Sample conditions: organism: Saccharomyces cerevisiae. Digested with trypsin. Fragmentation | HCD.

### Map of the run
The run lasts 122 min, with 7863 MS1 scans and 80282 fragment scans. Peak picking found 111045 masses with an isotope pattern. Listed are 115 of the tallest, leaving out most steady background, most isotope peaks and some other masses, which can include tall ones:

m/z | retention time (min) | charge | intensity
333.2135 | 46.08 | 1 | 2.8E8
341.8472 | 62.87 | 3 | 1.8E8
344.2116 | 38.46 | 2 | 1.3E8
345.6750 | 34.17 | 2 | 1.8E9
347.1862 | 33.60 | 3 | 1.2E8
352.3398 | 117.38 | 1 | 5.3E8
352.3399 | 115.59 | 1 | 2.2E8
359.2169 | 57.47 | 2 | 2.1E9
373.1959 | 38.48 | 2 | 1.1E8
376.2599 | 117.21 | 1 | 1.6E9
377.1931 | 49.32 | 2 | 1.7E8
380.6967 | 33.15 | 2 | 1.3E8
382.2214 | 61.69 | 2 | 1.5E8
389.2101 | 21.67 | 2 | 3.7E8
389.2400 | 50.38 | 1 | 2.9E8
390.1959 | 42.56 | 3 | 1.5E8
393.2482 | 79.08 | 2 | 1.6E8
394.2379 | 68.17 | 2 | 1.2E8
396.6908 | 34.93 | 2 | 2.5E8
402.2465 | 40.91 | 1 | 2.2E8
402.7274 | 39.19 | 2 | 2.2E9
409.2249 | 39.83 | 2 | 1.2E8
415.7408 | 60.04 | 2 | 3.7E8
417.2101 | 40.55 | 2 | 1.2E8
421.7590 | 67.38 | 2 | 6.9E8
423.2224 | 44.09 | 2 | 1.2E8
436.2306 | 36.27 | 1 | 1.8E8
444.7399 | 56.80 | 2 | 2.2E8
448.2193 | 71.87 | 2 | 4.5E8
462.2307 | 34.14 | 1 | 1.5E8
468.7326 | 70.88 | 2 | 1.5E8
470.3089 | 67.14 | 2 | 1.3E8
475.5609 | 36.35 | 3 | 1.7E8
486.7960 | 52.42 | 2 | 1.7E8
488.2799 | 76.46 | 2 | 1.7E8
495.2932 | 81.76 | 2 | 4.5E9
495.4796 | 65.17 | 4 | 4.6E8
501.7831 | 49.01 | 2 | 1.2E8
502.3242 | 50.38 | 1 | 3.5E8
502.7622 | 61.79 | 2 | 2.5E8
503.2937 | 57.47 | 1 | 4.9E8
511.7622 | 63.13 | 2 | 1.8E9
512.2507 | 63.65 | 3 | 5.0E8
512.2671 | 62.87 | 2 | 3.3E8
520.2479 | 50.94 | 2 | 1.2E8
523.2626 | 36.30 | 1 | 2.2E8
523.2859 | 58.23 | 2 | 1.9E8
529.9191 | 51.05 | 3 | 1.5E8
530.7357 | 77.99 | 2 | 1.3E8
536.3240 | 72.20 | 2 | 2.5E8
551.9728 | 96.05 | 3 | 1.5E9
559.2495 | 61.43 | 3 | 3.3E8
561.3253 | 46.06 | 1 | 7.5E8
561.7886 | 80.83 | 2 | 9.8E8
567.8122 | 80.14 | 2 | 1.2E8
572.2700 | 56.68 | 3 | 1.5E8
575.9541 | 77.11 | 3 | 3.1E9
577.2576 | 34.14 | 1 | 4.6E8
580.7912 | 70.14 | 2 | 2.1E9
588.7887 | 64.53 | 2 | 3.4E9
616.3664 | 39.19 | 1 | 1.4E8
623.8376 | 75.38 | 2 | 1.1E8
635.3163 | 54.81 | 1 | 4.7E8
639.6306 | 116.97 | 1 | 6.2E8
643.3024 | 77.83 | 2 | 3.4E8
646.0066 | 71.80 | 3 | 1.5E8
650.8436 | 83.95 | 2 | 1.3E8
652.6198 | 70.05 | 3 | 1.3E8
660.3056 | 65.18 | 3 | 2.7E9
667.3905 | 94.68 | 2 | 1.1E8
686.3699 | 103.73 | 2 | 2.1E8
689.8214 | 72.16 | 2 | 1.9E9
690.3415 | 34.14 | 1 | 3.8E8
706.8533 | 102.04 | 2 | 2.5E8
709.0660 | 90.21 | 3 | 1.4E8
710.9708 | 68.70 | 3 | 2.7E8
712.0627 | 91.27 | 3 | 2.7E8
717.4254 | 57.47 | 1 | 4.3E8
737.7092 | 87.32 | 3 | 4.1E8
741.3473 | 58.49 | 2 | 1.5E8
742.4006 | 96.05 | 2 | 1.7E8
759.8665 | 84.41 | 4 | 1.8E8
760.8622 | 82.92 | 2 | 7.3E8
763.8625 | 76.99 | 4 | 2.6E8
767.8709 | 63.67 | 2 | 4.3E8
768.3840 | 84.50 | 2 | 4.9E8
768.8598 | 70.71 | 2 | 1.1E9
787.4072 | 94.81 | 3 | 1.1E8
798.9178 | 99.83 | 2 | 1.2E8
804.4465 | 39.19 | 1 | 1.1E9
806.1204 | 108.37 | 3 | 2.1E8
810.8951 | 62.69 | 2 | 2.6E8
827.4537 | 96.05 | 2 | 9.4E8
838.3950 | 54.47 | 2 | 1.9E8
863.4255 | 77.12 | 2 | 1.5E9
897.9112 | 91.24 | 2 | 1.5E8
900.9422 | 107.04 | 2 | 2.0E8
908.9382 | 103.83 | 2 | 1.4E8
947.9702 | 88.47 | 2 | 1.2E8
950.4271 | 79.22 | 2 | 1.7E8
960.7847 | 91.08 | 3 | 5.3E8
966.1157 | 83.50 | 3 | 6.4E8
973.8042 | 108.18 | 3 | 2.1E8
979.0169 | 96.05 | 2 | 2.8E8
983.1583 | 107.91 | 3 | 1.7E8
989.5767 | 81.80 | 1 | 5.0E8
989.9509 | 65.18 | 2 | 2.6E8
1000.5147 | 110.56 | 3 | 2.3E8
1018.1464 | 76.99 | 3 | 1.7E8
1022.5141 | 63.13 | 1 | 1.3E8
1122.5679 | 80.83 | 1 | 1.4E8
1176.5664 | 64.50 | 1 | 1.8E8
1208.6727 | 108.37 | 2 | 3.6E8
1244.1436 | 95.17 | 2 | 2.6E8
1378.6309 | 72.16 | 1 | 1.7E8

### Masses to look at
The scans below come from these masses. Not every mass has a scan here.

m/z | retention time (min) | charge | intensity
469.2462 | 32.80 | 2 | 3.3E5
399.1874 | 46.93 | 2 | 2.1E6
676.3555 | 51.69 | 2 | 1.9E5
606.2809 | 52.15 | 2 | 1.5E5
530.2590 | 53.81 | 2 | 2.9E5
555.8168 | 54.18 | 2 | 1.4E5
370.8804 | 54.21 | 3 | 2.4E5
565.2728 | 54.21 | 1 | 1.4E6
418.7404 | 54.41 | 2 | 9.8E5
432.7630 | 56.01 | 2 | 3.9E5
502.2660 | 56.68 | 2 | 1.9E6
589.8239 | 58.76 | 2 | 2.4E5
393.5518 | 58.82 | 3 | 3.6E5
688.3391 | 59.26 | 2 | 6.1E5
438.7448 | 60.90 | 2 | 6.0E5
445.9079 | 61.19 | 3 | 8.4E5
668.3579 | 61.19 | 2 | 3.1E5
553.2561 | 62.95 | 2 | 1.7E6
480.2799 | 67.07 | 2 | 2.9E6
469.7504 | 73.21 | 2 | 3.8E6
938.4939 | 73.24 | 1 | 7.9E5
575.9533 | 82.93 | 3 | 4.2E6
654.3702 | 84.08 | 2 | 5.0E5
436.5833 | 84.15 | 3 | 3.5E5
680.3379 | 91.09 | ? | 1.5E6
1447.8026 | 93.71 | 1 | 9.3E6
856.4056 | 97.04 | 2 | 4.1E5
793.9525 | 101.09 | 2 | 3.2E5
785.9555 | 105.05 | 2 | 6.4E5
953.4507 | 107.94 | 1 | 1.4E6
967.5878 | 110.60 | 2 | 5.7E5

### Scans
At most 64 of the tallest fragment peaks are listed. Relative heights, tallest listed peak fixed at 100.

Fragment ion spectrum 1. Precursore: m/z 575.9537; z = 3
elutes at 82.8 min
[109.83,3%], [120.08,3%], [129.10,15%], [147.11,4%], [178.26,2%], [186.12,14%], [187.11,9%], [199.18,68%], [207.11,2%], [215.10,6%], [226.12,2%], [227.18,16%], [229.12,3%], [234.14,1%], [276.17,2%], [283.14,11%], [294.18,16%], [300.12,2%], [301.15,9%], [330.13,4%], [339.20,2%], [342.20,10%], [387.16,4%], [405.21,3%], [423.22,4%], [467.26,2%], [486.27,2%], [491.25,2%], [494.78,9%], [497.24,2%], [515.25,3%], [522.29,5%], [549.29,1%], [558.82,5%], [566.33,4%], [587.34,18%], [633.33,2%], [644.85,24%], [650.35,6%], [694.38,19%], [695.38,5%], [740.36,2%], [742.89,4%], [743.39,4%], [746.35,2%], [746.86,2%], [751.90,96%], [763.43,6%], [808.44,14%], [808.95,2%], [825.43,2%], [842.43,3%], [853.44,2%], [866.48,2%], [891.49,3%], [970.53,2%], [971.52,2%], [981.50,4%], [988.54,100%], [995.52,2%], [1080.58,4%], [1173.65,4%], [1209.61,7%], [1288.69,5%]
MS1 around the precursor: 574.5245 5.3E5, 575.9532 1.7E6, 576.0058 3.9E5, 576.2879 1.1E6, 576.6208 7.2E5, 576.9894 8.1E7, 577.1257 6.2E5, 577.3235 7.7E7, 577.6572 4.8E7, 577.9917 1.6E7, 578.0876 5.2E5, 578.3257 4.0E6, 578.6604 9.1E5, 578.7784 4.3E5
Sequence: LDKEEEQDLIMFSK via the M+1 peak
ID confidence: about even
Alternatives: none
Peak labels: y1-H2O = 129.10 | y1 = 147.11 | y8 = 981.50 | imm(F) = 120.08 | b2 = 229.12 | y7 = 853.44 | y8 2+ = 491.25 | b3-H2O = 339.20 | y12-NH3 2+ = 740.36 | b12 2+ = 746.35 | y2 = 234.14

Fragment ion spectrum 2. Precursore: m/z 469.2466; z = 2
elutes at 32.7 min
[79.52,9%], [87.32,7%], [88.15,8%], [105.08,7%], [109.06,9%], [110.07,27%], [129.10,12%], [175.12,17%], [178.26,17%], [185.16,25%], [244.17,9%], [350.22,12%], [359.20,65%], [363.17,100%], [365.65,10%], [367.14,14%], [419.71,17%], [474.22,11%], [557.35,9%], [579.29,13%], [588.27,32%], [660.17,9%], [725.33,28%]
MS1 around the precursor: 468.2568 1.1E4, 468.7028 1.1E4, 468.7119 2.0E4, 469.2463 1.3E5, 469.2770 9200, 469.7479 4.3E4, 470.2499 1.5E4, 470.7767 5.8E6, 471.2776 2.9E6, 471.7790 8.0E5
Sequence: VLHNDPSR
ID confidence: almost certain
Alternatives: none
Peak labels: y6 2+ = 363.17 | y3 = 359.20 | y5 = 588.27 | y6 = 725.33 | imm(H) = 110.07 | a2 = 185.16 | y1 = 175.12 | y7 2+ = 419.71 | internal HND = 367.14 | b5 = 579.29 | b3 = 350.22

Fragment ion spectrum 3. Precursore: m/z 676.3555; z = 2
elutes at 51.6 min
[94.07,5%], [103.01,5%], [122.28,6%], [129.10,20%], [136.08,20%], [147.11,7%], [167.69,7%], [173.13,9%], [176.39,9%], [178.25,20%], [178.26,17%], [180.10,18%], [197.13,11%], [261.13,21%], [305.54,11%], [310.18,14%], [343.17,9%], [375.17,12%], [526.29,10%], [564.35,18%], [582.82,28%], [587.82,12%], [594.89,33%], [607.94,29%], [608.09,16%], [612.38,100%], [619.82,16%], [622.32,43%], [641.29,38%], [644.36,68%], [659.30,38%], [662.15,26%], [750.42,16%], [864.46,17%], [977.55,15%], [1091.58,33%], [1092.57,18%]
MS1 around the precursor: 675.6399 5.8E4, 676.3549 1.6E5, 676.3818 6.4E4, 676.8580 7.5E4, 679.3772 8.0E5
Sequence: IM[+15.9949]NLNKPSQYK
ID confidence: almost certain
Alternatives: none
Peak labels: parent-CH4SO 2+ = 644.36 | y5 = 622.32 | y9 = 1091.58 | b2 = 261.13 | imm(Y) = 136.08 | y1-H2O = 129.10 | y7 = 864.46 | y6 = 750.42 | y10 2+ = 619.82 | y8 = 977.55 | y2 = 310.18 | b3 = 375.17 | y10-CH4SO 2+ = 587.82 | b2-CH4SO = 197.13 | y1 = 147.11

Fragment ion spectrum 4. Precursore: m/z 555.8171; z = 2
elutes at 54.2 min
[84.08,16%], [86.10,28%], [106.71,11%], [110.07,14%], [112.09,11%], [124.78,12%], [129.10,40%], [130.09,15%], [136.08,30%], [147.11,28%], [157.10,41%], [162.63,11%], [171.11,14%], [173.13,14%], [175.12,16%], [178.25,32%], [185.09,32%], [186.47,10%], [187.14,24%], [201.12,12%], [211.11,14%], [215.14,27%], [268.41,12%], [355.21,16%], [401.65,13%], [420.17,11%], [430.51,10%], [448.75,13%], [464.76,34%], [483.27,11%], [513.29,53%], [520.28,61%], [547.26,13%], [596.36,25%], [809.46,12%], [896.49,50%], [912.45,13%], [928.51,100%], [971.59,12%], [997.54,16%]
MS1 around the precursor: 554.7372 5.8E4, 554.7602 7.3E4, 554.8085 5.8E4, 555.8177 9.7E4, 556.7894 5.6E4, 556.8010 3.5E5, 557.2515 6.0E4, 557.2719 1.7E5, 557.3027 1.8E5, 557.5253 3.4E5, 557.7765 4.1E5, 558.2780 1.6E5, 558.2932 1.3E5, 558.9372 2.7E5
Sequence: LTSNVLQHAK
ID confidence: almost certain
Alternatives: none
Peak labels: y8 = 896.49 | y1-H2O = 129.10 | imm(L/I) = 86.10 | y1 = 147.11 | b2 = 215.14 | y5 = 596.36 | a2 = 187.14 | y9 = 997.54 | imm(K-NH3) = 84.08 | y3 = 355.21 | y1-NH3 = 130.09 | imm(H) = 110.07 | y8 2+ = 448.75 | y7 = 809.46 | y2-NH3 = 201.12 | y4 = 483.27

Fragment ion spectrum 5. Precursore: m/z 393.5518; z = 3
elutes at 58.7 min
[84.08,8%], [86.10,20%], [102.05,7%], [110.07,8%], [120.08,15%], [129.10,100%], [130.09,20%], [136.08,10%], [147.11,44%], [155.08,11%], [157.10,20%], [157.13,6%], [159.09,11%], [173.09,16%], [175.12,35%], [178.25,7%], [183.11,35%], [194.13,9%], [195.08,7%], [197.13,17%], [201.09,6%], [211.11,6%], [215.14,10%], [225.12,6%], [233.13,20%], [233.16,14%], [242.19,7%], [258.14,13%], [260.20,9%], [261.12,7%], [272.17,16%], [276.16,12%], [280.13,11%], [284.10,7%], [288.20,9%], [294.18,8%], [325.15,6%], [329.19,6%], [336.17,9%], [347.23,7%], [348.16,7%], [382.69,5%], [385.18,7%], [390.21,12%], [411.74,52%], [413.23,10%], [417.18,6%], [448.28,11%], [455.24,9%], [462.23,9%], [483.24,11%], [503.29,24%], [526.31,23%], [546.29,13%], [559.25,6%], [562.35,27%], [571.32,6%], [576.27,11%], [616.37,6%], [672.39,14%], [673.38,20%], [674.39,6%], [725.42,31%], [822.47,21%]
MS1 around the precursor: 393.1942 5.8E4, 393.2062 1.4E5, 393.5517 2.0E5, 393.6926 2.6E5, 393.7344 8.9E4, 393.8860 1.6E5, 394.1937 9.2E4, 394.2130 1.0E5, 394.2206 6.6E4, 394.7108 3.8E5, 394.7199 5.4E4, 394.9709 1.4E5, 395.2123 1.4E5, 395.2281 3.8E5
Sequence: GVEAPYSSLKK
ID confidence: almost certain
Alternatives: none
Peak labels: a2 = 129.10 | y7 2+ = 411.74 | y1 = 147.11 | y6 = 725.42 | y5 = 562.35 | y7 = 822.47 | b2 = 157.10 | y1-NH3 = 130.09 | imm(L/I) = 86.10 | a3 = 258.14 | imm(Y) = 136.08 | imm(K-NH3) = 84.08 | internal PYS = 348.16 | imm(E) = 102.05

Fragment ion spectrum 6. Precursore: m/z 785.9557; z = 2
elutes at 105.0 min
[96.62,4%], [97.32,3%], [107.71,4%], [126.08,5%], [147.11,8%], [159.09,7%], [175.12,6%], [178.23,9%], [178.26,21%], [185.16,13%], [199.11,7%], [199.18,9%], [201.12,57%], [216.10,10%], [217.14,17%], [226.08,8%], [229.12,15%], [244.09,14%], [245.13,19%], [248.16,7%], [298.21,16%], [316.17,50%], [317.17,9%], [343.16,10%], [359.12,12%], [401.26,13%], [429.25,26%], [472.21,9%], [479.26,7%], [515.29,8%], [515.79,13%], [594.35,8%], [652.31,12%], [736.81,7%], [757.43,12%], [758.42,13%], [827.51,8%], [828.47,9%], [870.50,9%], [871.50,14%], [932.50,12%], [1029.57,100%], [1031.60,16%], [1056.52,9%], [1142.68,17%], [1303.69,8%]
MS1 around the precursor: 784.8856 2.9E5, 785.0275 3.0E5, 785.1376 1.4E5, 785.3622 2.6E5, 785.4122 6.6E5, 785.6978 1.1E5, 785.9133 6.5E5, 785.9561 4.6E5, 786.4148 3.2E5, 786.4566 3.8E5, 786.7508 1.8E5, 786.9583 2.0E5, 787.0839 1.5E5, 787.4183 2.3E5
Sequence: MIAILPPANVASFVK
ID confidence: highly likely
Alternatives: none
Peak labels: y10 = 1029.57 | b3 = 316.17 | b4 = 429.25 | b2 = 245.13 | a2 = 217.14 | internal IAI = 298.21 | a4 = 401.26 | y9 = 932.50 | y1 = 147.11 | y10 2+ = 515.29 | internal PPANV = 479.26

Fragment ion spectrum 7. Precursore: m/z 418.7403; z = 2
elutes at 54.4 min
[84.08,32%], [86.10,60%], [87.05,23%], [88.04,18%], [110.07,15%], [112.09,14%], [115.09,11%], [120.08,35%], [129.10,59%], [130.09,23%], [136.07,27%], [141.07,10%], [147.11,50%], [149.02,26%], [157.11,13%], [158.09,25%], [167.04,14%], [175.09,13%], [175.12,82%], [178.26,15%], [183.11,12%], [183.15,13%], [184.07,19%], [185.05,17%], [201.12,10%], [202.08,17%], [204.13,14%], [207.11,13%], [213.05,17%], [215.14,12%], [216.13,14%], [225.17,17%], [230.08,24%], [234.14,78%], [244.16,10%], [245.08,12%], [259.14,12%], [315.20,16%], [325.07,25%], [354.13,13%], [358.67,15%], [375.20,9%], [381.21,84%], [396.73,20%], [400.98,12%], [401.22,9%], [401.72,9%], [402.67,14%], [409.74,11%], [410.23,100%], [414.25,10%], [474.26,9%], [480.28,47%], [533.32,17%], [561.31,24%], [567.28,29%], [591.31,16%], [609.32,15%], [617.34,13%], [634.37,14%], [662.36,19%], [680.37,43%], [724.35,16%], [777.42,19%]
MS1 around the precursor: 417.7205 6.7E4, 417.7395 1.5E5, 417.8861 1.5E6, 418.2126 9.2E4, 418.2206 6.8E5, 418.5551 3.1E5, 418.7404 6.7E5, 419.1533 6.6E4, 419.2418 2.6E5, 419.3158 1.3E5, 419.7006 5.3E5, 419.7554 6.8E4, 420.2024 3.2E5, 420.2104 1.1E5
Sequence: RLGSFTR
ID confidence: highly likely
Alternatives: none
Peak labels: parent-NH3 2+ = 410.23 | y1 = 175.12 | imm(L/I) = 86.10 | y6 = 680.37 | imm(F) = 120.08 | y5 = 567.28 | y1-NH3 = 158.09 | b5 = 561.31 | b6 = 662.36 | a5 = 533.32 | a6 = 634.37 | imm(R-NH3) = 112.09 | y1-H2O = 157.11 | y2-NH3 = 259.14 | parent-H2O 2+ = 409.74 | b4 = 414.25

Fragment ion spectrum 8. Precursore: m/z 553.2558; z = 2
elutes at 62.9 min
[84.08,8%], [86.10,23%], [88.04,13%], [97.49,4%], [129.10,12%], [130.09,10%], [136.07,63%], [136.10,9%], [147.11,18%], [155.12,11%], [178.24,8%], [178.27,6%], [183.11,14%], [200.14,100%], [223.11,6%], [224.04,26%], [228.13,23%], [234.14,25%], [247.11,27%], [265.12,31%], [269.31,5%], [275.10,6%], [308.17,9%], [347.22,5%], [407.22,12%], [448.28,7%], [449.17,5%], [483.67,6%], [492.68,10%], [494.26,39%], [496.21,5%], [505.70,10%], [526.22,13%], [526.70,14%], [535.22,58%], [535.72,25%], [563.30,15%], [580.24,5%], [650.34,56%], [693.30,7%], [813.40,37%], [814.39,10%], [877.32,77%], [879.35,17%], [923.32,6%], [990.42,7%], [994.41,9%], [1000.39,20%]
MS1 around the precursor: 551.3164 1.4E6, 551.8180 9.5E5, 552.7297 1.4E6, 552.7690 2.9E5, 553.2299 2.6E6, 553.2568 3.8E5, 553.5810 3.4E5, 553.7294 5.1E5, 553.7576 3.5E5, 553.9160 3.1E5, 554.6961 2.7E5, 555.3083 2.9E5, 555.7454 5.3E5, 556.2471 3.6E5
Sequence: EYYSDTLSK
ID confidence: almost certain
Alternatives: none
Peak labels: imm(Y) = 136.07 | y6 = 650.34 | y7 = 813.40 | a2 = 265.12 | y2 = 234.14 | imm(L/I) = 86.10 | y1 = 147.11 | y5 = 563.30 | imm(D) = 88.04 | y1-H2O = 129.10 | y1-NH3 = 130.09 | imm(K-NH3) = 84.08 | y4 = 448.28 | b2-H2O = 275.10

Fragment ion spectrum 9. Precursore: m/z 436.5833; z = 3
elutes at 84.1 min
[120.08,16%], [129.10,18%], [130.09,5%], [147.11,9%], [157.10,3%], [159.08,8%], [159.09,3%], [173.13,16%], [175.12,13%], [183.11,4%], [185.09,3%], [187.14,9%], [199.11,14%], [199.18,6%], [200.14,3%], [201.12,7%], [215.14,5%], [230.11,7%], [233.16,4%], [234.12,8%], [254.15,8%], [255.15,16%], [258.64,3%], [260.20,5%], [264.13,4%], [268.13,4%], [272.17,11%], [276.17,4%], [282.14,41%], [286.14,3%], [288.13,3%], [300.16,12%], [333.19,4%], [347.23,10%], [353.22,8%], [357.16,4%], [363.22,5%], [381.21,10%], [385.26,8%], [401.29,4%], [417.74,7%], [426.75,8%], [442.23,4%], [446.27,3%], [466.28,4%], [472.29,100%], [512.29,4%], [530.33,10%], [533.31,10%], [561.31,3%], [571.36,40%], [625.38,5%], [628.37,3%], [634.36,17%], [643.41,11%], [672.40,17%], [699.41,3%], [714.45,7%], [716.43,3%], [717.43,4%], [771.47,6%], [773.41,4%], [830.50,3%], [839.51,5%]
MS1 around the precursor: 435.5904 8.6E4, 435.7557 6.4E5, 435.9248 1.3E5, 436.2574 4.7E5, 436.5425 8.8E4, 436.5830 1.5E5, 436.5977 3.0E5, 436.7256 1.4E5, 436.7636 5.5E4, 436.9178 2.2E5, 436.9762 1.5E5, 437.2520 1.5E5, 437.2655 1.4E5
Sequence: FKPSTLTWSIK
ID confidence: highly likely
Alternatives: none
Peak labels: y1-H2O = 129.10 | y5 = 634.36 | imm(F) = 120.08 | y4 = 533.31 | y3 = 347.23 | y1 = 147.11 | y1-NH3 = 130.09 | y2 = 260.20 | b2 = 276.17 | imm(W) = 159.09 | b5 = 561.31 | y4-NH3 2+ = 258.64

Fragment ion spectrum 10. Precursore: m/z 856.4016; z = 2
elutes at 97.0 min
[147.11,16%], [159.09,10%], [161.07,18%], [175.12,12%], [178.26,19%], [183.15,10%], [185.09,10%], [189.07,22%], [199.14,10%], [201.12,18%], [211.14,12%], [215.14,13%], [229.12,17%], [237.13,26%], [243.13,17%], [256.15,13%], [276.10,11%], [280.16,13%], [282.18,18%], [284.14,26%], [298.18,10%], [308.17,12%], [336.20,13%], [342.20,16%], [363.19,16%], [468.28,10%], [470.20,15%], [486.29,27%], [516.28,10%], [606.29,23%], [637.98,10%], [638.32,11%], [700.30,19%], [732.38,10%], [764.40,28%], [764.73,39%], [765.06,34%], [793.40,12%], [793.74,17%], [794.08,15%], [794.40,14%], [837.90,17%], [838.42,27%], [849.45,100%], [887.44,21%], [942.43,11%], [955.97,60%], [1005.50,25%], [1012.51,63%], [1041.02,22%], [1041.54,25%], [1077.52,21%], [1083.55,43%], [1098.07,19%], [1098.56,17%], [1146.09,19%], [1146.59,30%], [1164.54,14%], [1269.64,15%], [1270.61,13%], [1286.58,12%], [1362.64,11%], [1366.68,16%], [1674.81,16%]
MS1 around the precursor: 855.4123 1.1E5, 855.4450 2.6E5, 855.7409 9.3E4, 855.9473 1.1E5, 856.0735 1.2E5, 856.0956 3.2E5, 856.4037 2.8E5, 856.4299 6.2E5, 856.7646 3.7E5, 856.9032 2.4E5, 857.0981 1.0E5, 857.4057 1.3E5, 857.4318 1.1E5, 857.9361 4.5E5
Sequence: TEDPWAYPTALYER
ID confidence: highly likely
Alternatives: none
Peak labels: y7 = 849.45 | y8 = 1012.51 | y9 = 1083.55 | b6 = 700.30 | y11 = 1366.68 | y10 = 1269.64 | internal DPWA = 470.20 | y1 = 175.12 | imm(W) = 159.09

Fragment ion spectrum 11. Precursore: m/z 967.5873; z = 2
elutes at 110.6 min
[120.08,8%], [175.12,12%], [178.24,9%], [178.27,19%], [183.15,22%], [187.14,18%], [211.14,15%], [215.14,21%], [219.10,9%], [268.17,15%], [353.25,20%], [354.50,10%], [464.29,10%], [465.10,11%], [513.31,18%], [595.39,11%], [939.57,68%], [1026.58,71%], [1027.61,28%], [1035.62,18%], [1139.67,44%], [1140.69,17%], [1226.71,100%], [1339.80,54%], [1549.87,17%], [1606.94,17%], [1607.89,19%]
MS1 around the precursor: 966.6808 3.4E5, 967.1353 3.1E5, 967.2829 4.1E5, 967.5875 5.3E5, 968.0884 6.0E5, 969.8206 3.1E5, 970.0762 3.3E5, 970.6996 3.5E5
Sequence: TILGPILSLSPIEAAVAIR
ID confidence: highly likely
Alternatives: none
Peak labels: y12 = 1226.71 | y10 = 1026.58 | y9 = 939.57 | y13 = 1339.80 | y11 = 1139.67 | internal PI-CO = 183.15 | b2 = 215.14 | a2 = 187.14 | y16 = 1606.94 | internal PI = 211.14 | internal LGP = 268.17 | y1 = 175.12 | b6 = 595.39 | b5-H2O = 464.29

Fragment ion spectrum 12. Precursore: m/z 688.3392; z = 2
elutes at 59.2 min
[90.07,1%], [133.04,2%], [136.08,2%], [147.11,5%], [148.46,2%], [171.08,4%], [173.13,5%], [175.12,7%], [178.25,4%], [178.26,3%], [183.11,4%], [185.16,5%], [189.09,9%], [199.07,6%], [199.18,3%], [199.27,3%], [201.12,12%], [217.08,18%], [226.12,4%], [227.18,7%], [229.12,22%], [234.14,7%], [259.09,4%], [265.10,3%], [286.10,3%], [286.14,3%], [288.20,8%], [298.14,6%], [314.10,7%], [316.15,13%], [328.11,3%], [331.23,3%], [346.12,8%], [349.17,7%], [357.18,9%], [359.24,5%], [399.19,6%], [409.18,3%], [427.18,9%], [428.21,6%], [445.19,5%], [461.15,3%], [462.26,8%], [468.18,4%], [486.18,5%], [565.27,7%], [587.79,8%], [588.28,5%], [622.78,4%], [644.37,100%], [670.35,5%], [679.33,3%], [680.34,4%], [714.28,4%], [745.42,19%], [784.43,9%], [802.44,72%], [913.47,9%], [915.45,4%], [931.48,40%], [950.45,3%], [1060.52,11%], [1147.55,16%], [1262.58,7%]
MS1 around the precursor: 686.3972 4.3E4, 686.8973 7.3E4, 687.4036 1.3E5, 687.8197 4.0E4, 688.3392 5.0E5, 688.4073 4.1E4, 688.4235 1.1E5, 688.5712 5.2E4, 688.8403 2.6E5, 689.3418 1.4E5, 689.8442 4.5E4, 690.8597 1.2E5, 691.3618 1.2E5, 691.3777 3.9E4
Sequence: LDSEEGTPSTAIR
ID confidence: almost certain
Alternatives: none
Peak labels: y6 = 644.37 | y8 = 802.44 | y9 = 931.48 | b2 = 229.12 | y7 = 745.42 | internal SE = 217.08 | y11 = 1147.55 | b3 = 316.15 | a2 = 201.12 | y10 = 1060.52 | b4-H2O = 427.18 | y8-H2O = 784.43 | internal ST = 189.09 | y9-H2O = 913.47 | internal PSTA = 357.18 | internal SEE = 346.12 | y2 = 288.20 | y11-H2O 2+ = 565.27 | y12 = 1262.58 | y1 = 175.12 | b3-H2O = 298.14 | internal SE-H2O = 199.07 | b4 = 445.19 | y3 = 359.24 | y12-H2O 2+ = 622.78 | internal EE = 259.09 | internal ST-H2O = 171.08 | parent-H2O 2+ = 679.33 | internal DSEE = 461.15 | internal TPS = 286.14 | internal SEE-H2O = 328.11

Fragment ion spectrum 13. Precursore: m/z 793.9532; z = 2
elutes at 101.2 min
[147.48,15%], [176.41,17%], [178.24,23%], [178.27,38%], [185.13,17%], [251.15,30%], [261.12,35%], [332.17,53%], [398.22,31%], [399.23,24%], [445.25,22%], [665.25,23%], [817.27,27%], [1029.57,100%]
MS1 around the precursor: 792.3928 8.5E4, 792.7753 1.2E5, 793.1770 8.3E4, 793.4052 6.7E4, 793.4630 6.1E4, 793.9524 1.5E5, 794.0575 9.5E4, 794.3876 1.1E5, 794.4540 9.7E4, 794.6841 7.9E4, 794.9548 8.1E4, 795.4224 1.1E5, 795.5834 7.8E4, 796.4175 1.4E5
Relative to scan 6, this peptide measures about 16.00 Da heavier. Shared peaks include that scan's y10. Moved by the same mass: scan 6's b2 to 261.12, b3 to 332.17, b4 to 445.25.
Sequence: M[+15.9949]IAILPPANVASFVK
ID confidence: highly likely
Alternatives: none
Peak labels: y10 = 1029.57 | b3 = 332.17 | b2 = 261.12 | b4 = 445.25 | internal IA = 185.13

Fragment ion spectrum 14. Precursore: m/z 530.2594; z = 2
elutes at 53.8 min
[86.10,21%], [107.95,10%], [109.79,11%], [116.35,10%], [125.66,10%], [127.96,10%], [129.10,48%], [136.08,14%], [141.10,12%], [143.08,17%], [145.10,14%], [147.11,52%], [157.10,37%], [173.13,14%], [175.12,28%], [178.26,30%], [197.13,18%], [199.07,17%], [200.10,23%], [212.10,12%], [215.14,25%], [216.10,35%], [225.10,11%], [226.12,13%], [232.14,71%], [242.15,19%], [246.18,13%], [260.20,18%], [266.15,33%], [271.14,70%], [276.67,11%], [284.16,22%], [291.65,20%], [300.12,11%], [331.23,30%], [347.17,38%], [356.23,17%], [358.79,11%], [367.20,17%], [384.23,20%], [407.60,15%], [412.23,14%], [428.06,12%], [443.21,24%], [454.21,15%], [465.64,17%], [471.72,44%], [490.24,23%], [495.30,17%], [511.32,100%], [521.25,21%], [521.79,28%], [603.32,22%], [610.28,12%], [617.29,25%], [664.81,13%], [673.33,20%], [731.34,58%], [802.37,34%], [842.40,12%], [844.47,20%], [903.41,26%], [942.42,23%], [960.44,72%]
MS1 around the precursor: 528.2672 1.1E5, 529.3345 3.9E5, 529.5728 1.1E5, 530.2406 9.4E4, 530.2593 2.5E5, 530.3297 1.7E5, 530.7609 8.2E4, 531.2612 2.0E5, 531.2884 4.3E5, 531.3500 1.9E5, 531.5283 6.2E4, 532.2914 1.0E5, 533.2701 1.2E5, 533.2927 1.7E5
Sequence: VGTANSYGYK
ID confidence: almost certain
Alternatives: none
Peak labels: y9 = 960.44 | y6 = 731.34 | y1 = 147.11 | a2 = 129.10 | y9-H2O 2+ = 471.72 | b2 = 157.10 | y7 = 802.37 | y8 = 903.41 | y5 = 617.29 | y8-H2O 2+ = 443.21 | y9-H2O = 942.42 | parent-H2O 2+ = 521.25 | y3 = 367.20 | imm(Y) = 136.08

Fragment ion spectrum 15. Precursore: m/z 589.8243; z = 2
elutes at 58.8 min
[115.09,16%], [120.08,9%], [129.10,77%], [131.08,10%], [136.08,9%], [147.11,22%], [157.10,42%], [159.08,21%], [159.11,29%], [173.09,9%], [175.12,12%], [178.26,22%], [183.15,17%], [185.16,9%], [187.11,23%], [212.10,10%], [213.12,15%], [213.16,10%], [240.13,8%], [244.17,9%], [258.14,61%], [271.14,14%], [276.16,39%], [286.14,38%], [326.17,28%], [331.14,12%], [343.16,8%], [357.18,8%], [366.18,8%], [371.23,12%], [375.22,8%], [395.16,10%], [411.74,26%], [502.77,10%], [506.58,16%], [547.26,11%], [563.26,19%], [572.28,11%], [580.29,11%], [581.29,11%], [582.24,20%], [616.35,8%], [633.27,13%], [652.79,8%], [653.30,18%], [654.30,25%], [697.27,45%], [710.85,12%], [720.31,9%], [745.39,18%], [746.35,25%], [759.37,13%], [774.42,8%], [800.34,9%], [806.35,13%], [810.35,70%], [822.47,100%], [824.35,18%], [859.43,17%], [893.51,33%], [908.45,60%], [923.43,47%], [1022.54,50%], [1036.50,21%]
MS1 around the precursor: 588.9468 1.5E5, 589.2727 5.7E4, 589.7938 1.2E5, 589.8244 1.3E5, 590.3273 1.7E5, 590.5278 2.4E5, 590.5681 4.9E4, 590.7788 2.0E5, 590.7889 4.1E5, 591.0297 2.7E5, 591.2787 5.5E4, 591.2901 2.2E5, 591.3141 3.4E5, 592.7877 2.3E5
Same neutral mass as scan 5, in a different charge state and at about the same time. The peaks in common include scan 5's b2, y1, y7 and y7 2+.
Sequence: GVEAPYSSLKK
ID confidence: highly likely
Alternatives: none
Peak labels: y7 = 822.47 | a2 = 129.10 | a3 = 258.14 | y9 = 1022.54 | b2 = 157.10 | b3 = 286.14 | y8 = 893.51 | y7 2+ = 411.74 | y1 = 147.11 | y9-H2O 2+ = 502.77 | imm(Y) = 136.08 | b4 = 357.18

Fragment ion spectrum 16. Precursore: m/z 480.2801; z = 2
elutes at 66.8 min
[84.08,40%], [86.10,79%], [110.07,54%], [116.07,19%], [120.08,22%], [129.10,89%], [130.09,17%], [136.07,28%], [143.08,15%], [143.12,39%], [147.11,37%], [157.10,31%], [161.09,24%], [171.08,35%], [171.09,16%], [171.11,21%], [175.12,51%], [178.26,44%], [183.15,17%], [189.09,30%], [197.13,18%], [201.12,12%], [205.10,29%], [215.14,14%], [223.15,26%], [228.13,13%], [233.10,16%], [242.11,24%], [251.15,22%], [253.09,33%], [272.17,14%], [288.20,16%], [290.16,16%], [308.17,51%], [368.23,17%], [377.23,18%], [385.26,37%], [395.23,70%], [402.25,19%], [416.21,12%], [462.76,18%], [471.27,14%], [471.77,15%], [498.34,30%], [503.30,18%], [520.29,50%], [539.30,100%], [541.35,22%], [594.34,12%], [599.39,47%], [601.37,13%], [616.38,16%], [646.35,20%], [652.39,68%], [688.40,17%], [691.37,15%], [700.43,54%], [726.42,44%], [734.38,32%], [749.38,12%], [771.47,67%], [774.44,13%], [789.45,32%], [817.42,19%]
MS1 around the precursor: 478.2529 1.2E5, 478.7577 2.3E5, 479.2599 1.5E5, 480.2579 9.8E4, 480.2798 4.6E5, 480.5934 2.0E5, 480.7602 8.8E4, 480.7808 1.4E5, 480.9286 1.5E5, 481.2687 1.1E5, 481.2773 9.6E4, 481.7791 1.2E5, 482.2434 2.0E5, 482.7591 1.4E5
Sequence: STATTLPLR
ID confidence: almost certain
Alternatives: none
Peak labels: imm(L/I) = 86.10 | y7 = 771.47 | y6 = 700.43 | y1 = 175.12 | y5 = 599.39 | y3 = 385.26 | b2-H2O = 171.08 | y4 = 498.34 | b2 = 189.09 | a2 = 161.09 | b3-H2O = 242.11 | y7-H2O 2+ = 377.23 | y3-NH3 = 368.23 | y2 = 288.20 | parent-NH3 2+ = 471.77 | parent-H2O 2+ = 471.27

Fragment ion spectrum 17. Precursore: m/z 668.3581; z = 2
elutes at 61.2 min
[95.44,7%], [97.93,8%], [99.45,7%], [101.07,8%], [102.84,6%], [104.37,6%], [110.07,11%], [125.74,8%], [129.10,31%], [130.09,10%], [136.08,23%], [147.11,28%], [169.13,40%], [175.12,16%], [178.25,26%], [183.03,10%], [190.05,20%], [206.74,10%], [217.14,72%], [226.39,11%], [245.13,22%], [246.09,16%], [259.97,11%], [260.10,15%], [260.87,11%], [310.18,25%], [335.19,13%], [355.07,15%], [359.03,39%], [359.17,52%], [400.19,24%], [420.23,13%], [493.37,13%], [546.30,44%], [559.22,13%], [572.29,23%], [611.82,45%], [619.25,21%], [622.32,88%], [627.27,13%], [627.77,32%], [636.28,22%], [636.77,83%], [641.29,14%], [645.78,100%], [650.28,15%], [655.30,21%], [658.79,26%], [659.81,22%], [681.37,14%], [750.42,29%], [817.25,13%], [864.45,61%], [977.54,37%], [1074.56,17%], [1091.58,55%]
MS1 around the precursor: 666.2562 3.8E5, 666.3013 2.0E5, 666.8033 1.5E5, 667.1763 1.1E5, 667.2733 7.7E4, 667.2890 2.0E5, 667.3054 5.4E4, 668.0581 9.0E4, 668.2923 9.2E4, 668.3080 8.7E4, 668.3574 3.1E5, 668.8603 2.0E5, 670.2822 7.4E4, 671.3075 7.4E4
Against scan 3, this peptide measures about 15.99 Da lighter. Recurring here: that scan's y1, y2, y5, y6, y7, y8 and y9. Moved by the same mass, divided by the ion's charge: that scan's b2 to 245.13, b3 to 359.17, y10 2+ to 611.82.
Sequence: IMNLNKPSQYK
ID confidence: almost certain
Alternatives: none
Peak labels: y5 = 622.32 | a2 = 217.14 | y7 = 864.45 | y9 = 1091.58 | b3 = 359.17 | y10 2+ = 611.82 | y9 2+ = 546.30 | y8 = 977.54 | y1-H2O = 129.10 | y6 = 750.42 | y1 = 147.11 | y2 = 310.18 | imm(Y) = 136.08 | b2 = 245.13 | y9-NH3 = 1074.56 | internal MN = 246.09 | y3-H2O = 420.23 | y1-NH3 = 130.09 | imm(Q) = 101.07

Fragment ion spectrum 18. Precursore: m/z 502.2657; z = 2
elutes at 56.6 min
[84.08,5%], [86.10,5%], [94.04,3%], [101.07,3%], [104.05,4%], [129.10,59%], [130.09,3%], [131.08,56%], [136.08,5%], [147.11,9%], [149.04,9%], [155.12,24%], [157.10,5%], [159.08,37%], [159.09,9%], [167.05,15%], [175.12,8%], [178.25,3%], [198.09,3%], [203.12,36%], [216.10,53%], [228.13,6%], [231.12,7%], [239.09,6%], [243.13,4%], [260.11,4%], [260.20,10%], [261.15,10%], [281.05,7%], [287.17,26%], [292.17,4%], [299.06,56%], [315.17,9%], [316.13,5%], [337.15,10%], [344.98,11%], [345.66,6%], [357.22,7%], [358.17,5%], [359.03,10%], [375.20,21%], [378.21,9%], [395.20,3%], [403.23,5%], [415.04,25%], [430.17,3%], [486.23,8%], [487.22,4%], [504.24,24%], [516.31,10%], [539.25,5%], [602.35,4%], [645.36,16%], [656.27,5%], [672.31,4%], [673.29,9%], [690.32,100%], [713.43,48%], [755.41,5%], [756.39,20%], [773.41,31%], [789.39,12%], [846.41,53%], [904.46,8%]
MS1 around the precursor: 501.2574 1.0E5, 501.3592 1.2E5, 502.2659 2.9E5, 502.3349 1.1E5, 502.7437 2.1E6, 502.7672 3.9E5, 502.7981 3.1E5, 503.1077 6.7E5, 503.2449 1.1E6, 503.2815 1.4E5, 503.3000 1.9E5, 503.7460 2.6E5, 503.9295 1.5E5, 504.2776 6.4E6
Sequence: VMQELNAAK
ID confidence: almost certain
Alternatives: none
Peak labels: y1-H2O = 129.10 | a2 = 203.12 | y7 = 773.41 | y7-NH3 = 756.39 | y6 = 645.36 | y5 = 516.31 | y7-H2O 2+ = 378.21 | y1 = 147.11 | y8 = 904.46 | b2 = 231.12 | imm(K-NH3) = 84.08 | imm(L/I) = 86.10 | y4 = 403.23 | y7-H2O = 755.41 | imm(M) = 104.05 | y1-NH3 = 130.09 | imm(Q) = 101.07
Probable co-eluting peptide: SAGVWENNK (2+, m/z 502.74): b2 = 159.08 | b3 = 216.10 | y2 = 261.15 | b4 = 315.17 | y3 = 375.20 | y4 = 504.24 | y5 = 690.32 | y6 = 789.39 | y7 = 846.41

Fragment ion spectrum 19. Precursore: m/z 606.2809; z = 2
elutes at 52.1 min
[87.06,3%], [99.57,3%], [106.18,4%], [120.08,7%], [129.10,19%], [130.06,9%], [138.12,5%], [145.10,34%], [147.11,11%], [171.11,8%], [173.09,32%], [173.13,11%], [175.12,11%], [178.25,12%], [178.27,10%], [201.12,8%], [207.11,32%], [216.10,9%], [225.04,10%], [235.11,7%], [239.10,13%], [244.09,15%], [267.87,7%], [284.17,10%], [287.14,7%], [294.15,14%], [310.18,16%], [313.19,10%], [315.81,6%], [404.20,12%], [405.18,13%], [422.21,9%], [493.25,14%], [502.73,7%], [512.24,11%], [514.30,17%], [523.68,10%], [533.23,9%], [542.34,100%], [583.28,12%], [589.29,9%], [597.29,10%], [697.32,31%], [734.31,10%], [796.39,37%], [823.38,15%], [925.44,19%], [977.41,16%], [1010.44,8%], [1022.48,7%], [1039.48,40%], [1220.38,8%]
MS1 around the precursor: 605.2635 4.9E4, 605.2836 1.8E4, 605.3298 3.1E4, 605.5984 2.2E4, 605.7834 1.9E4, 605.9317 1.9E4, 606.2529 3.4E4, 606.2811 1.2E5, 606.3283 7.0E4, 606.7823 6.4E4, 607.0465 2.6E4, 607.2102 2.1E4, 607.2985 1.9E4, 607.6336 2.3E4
Sequence: TANEVNASDYK
ID confidence: almost certain
Alternatives: none
Peak labels: y9 = 1039.48 | y7 = 796.39 | a2 = 145.10 | b2 = 173.09 | y6 = 697.32 | y1-H2O = 129.10 | y8 = 925.44 | y2 = 310.18 | y5 = 583.28 | y4 = 512.24 | y1 = 147.11 | parent-H2O 2+ = 597.29 | b3 = 287.14 | imm(N) = 87.06

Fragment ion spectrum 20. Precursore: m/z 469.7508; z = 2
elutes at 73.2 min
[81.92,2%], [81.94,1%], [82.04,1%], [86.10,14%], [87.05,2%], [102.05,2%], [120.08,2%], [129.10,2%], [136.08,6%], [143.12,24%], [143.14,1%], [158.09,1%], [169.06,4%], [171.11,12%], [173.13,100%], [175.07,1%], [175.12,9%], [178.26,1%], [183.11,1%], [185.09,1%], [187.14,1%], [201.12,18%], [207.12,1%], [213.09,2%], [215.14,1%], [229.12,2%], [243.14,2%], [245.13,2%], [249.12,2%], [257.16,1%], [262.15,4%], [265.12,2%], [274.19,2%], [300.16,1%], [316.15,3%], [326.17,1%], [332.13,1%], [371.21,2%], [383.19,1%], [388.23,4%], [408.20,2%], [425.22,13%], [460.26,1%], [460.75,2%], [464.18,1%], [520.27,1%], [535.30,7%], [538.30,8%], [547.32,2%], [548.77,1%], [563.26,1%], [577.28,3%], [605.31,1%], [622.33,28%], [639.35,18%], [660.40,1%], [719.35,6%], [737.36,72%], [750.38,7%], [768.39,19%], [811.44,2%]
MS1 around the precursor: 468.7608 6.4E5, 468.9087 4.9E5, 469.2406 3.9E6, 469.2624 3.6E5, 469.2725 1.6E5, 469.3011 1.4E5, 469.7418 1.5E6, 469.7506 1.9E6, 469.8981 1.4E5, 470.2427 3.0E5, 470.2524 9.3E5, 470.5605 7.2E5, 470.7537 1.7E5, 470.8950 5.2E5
Sequence: GLETLYSR
ID confidence: almost certain
Alternatives: none
Peak labels: a2 = 143.12 | y6 = 768.39 | y5 = 639.35 | imm(L/I) = 86.10 | y3 = 425.22 | b2 = 171.11 | y1 = 175.12 | y4 = 538.30 | y6-H2O = 750.38 | imm(Y) = 136.08 | y2 = 262.15 | imm(E) = 102.05 | y2-NH3 = 245.13 | y1-NH3 = 158.09 | b4-H2O = 383.19 | b3 = 300.16

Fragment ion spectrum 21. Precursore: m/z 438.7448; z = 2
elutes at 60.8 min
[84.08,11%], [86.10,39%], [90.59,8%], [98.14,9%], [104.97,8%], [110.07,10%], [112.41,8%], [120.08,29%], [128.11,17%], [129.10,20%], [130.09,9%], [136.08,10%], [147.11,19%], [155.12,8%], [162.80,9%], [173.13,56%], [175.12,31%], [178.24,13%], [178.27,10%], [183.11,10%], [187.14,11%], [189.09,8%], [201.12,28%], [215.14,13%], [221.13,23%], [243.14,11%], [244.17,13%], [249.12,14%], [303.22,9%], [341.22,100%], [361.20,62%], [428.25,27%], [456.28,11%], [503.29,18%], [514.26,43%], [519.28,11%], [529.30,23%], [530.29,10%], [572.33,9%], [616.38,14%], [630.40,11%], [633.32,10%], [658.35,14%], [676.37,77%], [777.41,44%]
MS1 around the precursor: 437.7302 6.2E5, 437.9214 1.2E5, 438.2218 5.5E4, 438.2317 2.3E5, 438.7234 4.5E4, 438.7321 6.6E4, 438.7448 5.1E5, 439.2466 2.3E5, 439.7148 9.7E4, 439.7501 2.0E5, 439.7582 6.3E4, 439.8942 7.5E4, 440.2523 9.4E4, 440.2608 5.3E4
Sequence: VTFTSPPK
ID confidence: almost certain
Alternatives: none
Peak labels: y3 = 341.22 | y6 = 676.37 | a2 = 173.13 | y7 = 777.41 | imm(F) = 120.08 | b2 = 201.12 | y4 = 428.25 | internal TF-CO = 221.13 | y5 = 529.30 | y1-H2O = 129.10 | y1 = 147.11 | y6-H2O = 658.35 | internal TF = 249.12 | y2 = 244.17 | imm(K-NH3) = 84.08 | b6 = 633.32 | b2-H2O = 183.11 | y1-NH3 = 130.09

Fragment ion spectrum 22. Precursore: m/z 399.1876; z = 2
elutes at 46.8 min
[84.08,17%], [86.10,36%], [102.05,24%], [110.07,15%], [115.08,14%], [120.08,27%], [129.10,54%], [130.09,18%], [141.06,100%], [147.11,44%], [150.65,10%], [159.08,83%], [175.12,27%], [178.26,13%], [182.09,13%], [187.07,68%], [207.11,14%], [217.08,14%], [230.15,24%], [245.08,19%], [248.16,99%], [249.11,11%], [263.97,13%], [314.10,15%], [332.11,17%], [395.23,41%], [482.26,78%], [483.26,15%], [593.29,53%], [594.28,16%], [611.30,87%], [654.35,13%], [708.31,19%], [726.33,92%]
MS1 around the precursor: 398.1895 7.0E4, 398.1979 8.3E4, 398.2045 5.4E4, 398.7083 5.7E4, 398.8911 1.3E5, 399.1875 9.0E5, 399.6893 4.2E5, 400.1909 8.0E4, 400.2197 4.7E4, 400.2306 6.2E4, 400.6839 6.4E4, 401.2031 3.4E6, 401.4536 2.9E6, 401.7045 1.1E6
Sequence: ADESFTK
ID confidence: almost certain
Alternatives: none
Peak labels: y2 = 248.16 | y6 = 726.33 | y5 = 611.30 | a2 = 159.08 | y4 = 482.26 | b2 = 187.07 | y1-H2O = 129.10 | y5-H2O = 593.29 | y1 = 147.11 | y3 = 395.23 | imm(F) = 120.08 | imm(E) = 102.05 | y2-H2O = 230.15 | y6-H2O = 708.31 | internal DE = 245.08 | y1-NH3 = 130.09 | internal DES = 332.11 | imm(K-NH3) = 84.08 | y5-NH3 = 594.28 | internal ES = 217.08

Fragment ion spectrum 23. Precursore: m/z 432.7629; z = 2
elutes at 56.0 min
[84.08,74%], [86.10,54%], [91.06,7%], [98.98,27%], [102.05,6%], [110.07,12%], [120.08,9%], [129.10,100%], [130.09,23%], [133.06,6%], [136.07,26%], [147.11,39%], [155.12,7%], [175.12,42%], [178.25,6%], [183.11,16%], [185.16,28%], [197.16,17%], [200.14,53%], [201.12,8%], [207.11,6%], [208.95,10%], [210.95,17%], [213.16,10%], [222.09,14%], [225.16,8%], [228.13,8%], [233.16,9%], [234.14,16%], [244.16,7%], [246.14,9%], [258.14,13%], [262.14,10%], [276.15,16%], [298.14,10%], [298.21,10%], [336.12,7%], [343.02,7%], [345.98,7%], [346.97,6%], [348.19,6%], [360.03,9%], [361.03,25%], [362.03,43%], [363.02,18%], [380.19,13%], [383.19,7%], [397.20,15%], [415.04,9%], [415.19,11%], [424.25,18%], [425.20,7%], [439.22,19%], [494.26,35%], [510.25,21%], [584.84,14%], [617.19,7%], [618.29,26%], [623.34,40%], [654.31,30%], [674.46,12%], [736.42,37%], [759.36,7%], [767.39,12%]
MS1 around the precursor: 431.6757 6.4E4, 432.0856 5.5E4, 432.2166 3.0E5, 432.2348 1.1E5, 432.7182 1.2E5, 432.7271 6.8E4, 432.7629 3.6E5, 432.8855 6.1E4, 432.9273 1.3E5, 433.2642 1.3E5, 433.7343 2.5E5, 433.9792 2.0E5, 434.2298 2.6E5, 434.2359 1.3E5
Sequence: KLLAYEK
ID confidence: almost certain
Alternatives: none
Peak labels: y1-H2O = 129.10 | imm(K-NH3) = 84.08 | imm(L/I) = 86.10 | y5 = 623.34 | y1 = 147.11 | y6 = 736.42 | imm(Y) = 136.07 | y1-NH3 = 130.09 | y4 = 510.25 | y3 = 439.22 | parent-NH3 2+ = 424.25 | y2 = 276.15 | y2-H2O = 258.14 | internal LLA = 298.21 | b2-NH3 = 225.16 | internal LAY = 348.19 | imm(E) = 102.05

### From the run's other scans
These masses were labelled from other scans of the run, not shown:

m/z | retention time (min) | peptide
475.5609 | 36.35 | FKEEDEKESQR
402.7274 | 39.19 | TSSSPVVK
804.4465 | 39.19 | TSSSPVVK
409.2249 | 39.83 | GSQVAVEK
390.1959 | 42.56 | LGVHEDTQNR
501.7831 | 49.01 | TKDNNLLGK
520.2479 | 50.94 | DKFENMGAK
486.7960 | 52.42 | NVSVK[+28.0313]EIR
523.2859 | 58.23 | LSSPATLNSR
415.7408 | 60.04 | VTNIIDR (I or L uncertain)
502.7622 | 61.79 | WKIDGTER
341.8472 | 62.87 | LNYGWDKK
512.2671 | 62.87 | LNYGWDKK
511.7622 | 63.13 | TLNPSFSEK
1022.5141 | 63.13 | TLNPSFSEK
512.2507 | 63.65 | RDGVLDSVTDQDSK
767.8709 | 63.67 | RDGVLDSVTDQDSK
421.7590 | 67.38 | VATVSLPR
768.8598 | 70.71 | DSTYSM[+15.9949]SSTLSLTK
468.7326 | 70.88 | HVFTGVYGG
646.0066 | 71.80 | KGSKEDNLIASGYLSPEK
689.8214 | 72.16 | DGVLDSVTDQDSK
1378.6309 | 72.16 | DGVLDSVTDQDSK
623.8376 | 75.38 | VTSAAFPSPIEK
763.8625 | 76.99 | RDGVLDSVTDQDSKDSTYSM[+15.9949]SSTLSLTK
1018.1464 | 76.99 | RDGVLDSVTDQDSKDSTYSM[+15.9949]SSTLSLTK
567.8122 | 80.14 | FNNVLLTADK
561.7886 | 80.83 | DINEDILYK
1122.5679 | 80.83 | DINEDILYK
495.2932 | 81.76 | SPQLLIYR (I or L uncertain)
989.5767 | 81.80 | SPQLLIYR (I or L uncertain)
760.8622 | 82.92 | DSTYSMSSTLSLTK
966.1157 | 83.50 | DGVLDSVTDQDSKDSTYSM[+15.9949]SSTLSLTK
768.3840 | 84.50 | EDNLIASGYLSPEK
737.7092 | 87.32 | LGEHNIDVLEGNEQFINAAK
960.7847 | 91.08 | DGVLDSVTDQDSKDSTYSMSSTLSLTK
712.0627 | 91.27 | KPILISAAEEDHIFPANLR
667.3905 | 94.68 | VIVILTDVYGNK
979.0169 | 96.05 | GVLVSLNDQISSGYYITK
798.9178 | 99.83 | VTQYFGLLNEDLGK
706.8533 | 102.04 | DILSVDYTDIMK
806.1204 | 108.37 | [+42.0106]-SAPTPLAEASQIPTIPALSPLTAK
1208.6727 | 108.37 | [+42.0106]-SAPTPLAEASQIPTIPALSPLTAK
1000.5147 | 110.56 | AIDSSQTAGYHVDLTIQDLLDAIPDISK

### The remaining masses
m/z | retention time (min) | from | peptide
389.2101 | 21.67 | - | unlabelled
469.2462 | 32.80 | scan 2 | VLHNDPSR
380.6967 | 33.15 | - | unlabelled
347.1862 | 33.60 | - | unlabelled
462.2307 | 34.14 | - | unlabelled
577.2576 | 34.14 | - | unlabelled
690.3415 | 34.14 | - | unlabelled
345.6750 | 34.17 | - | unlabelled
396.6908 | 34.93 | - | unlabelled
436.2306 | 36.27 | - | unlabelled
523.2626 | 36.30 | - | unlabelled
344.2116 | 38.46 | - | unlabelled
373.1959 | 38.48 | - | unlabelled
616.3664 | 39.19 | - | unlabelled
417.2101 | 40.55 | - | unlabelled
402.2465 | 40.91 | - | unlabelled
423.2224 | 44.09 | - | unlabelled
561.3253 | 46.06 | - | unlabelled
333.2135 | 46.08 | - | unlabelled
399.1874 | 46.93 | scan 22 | ADESFTK
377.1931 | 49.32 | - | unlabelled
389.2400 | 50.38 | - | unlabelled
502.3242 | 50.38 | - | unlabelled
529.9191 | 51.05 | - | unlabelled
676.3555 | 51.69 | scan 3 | IM[+15.9949]NLNKPSQYK
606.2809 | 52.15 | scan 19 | TANEVNASDYK
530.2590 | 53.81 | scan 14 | VGTANSYGYK
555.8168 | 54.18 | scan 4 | LTSNVLQHAK
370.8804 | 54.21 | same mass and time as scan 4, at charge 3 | LTSNVLQHAK
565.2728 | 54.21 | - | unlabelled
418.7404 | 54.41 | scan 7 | RLGSFTR
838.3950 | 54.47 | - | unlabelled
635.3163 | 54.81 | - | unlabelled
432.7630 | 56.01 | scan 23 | KLLAYEK
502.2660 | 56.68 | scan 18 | VMQELNAAK
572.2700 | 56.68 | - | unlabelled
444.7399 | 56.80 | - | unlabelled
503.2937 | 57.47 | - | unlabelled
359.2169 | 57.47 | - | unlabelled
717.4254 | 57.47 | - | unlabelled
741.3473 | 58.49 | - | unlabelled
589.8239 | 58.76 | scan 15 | GVEAPYSSLKK
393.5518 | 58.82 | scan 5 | GVEAPYSSLKK
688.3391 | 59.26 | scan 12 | LDSEEGTPSTAIR
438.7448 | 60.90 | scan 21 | VTFTSPPK
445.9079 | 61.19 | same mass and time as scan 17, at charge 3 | IMNLNKPSQYK
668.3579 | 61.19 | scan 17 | IMNLNKPSQYK
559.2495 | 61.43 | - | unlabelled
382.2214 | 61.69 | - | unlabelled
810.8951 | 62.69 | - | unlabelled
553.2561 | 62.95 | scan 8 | EYYSDTLSK
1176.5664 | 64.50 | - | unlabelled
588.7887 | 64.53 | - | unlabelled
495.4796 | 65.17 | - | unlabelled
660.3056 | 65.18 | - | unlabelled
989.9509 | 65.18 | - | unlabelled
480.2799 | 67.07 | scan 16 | STATTLPLR
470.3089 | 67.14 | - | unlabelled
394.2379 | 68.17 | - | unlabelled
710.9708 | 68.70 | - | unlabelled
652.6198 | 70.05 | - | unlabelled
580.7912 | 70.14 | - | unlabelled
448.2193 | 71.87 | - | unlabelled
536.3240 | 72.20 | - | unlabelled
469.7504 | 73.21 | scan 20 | GLETLYSR
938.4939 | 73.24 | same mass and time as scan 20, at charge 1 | GLETLYSR
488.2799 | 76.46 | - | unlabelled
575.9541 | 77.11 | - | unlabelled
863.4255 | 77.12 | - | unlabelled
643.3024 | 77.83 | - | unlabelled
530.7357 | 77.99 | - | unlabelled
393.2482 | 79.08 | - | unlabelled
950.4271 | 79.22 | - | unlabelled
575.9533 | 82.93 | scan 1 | LDKEEEQDLIMFSK via the M+1 peak (uncertain)
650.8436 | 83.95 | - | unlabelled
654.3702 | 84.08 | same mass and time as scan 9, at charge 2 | FKPSTLTWSIK
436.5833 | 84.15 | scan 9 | FKPSTLTWSIK
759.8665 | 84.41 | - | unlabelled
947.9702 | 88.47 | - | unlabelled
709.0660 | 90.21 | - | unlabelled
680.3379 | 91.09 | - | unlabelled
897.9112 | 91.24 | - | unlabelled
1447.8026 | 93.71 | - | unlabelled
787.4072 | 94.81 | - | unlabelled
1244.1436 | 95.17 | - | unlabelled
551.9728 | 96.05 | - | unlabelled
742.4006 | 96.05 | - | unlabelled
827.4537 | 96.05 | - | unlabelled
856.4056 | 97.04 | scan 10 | TEDPWAYPTALYER
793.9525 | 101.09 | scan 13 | M[+15.9949]IAILPPANVASFVK
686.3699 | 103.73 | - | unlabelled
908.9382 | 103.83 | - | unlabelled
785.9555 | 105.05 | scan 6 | MIAILPPANVASFVK
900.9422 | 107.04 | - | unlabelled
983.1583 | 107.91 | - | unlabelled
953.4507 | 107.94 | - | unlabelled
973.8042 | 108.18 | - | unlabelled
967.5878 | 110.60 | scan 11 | TILGPILSLSPIEAAVAIR
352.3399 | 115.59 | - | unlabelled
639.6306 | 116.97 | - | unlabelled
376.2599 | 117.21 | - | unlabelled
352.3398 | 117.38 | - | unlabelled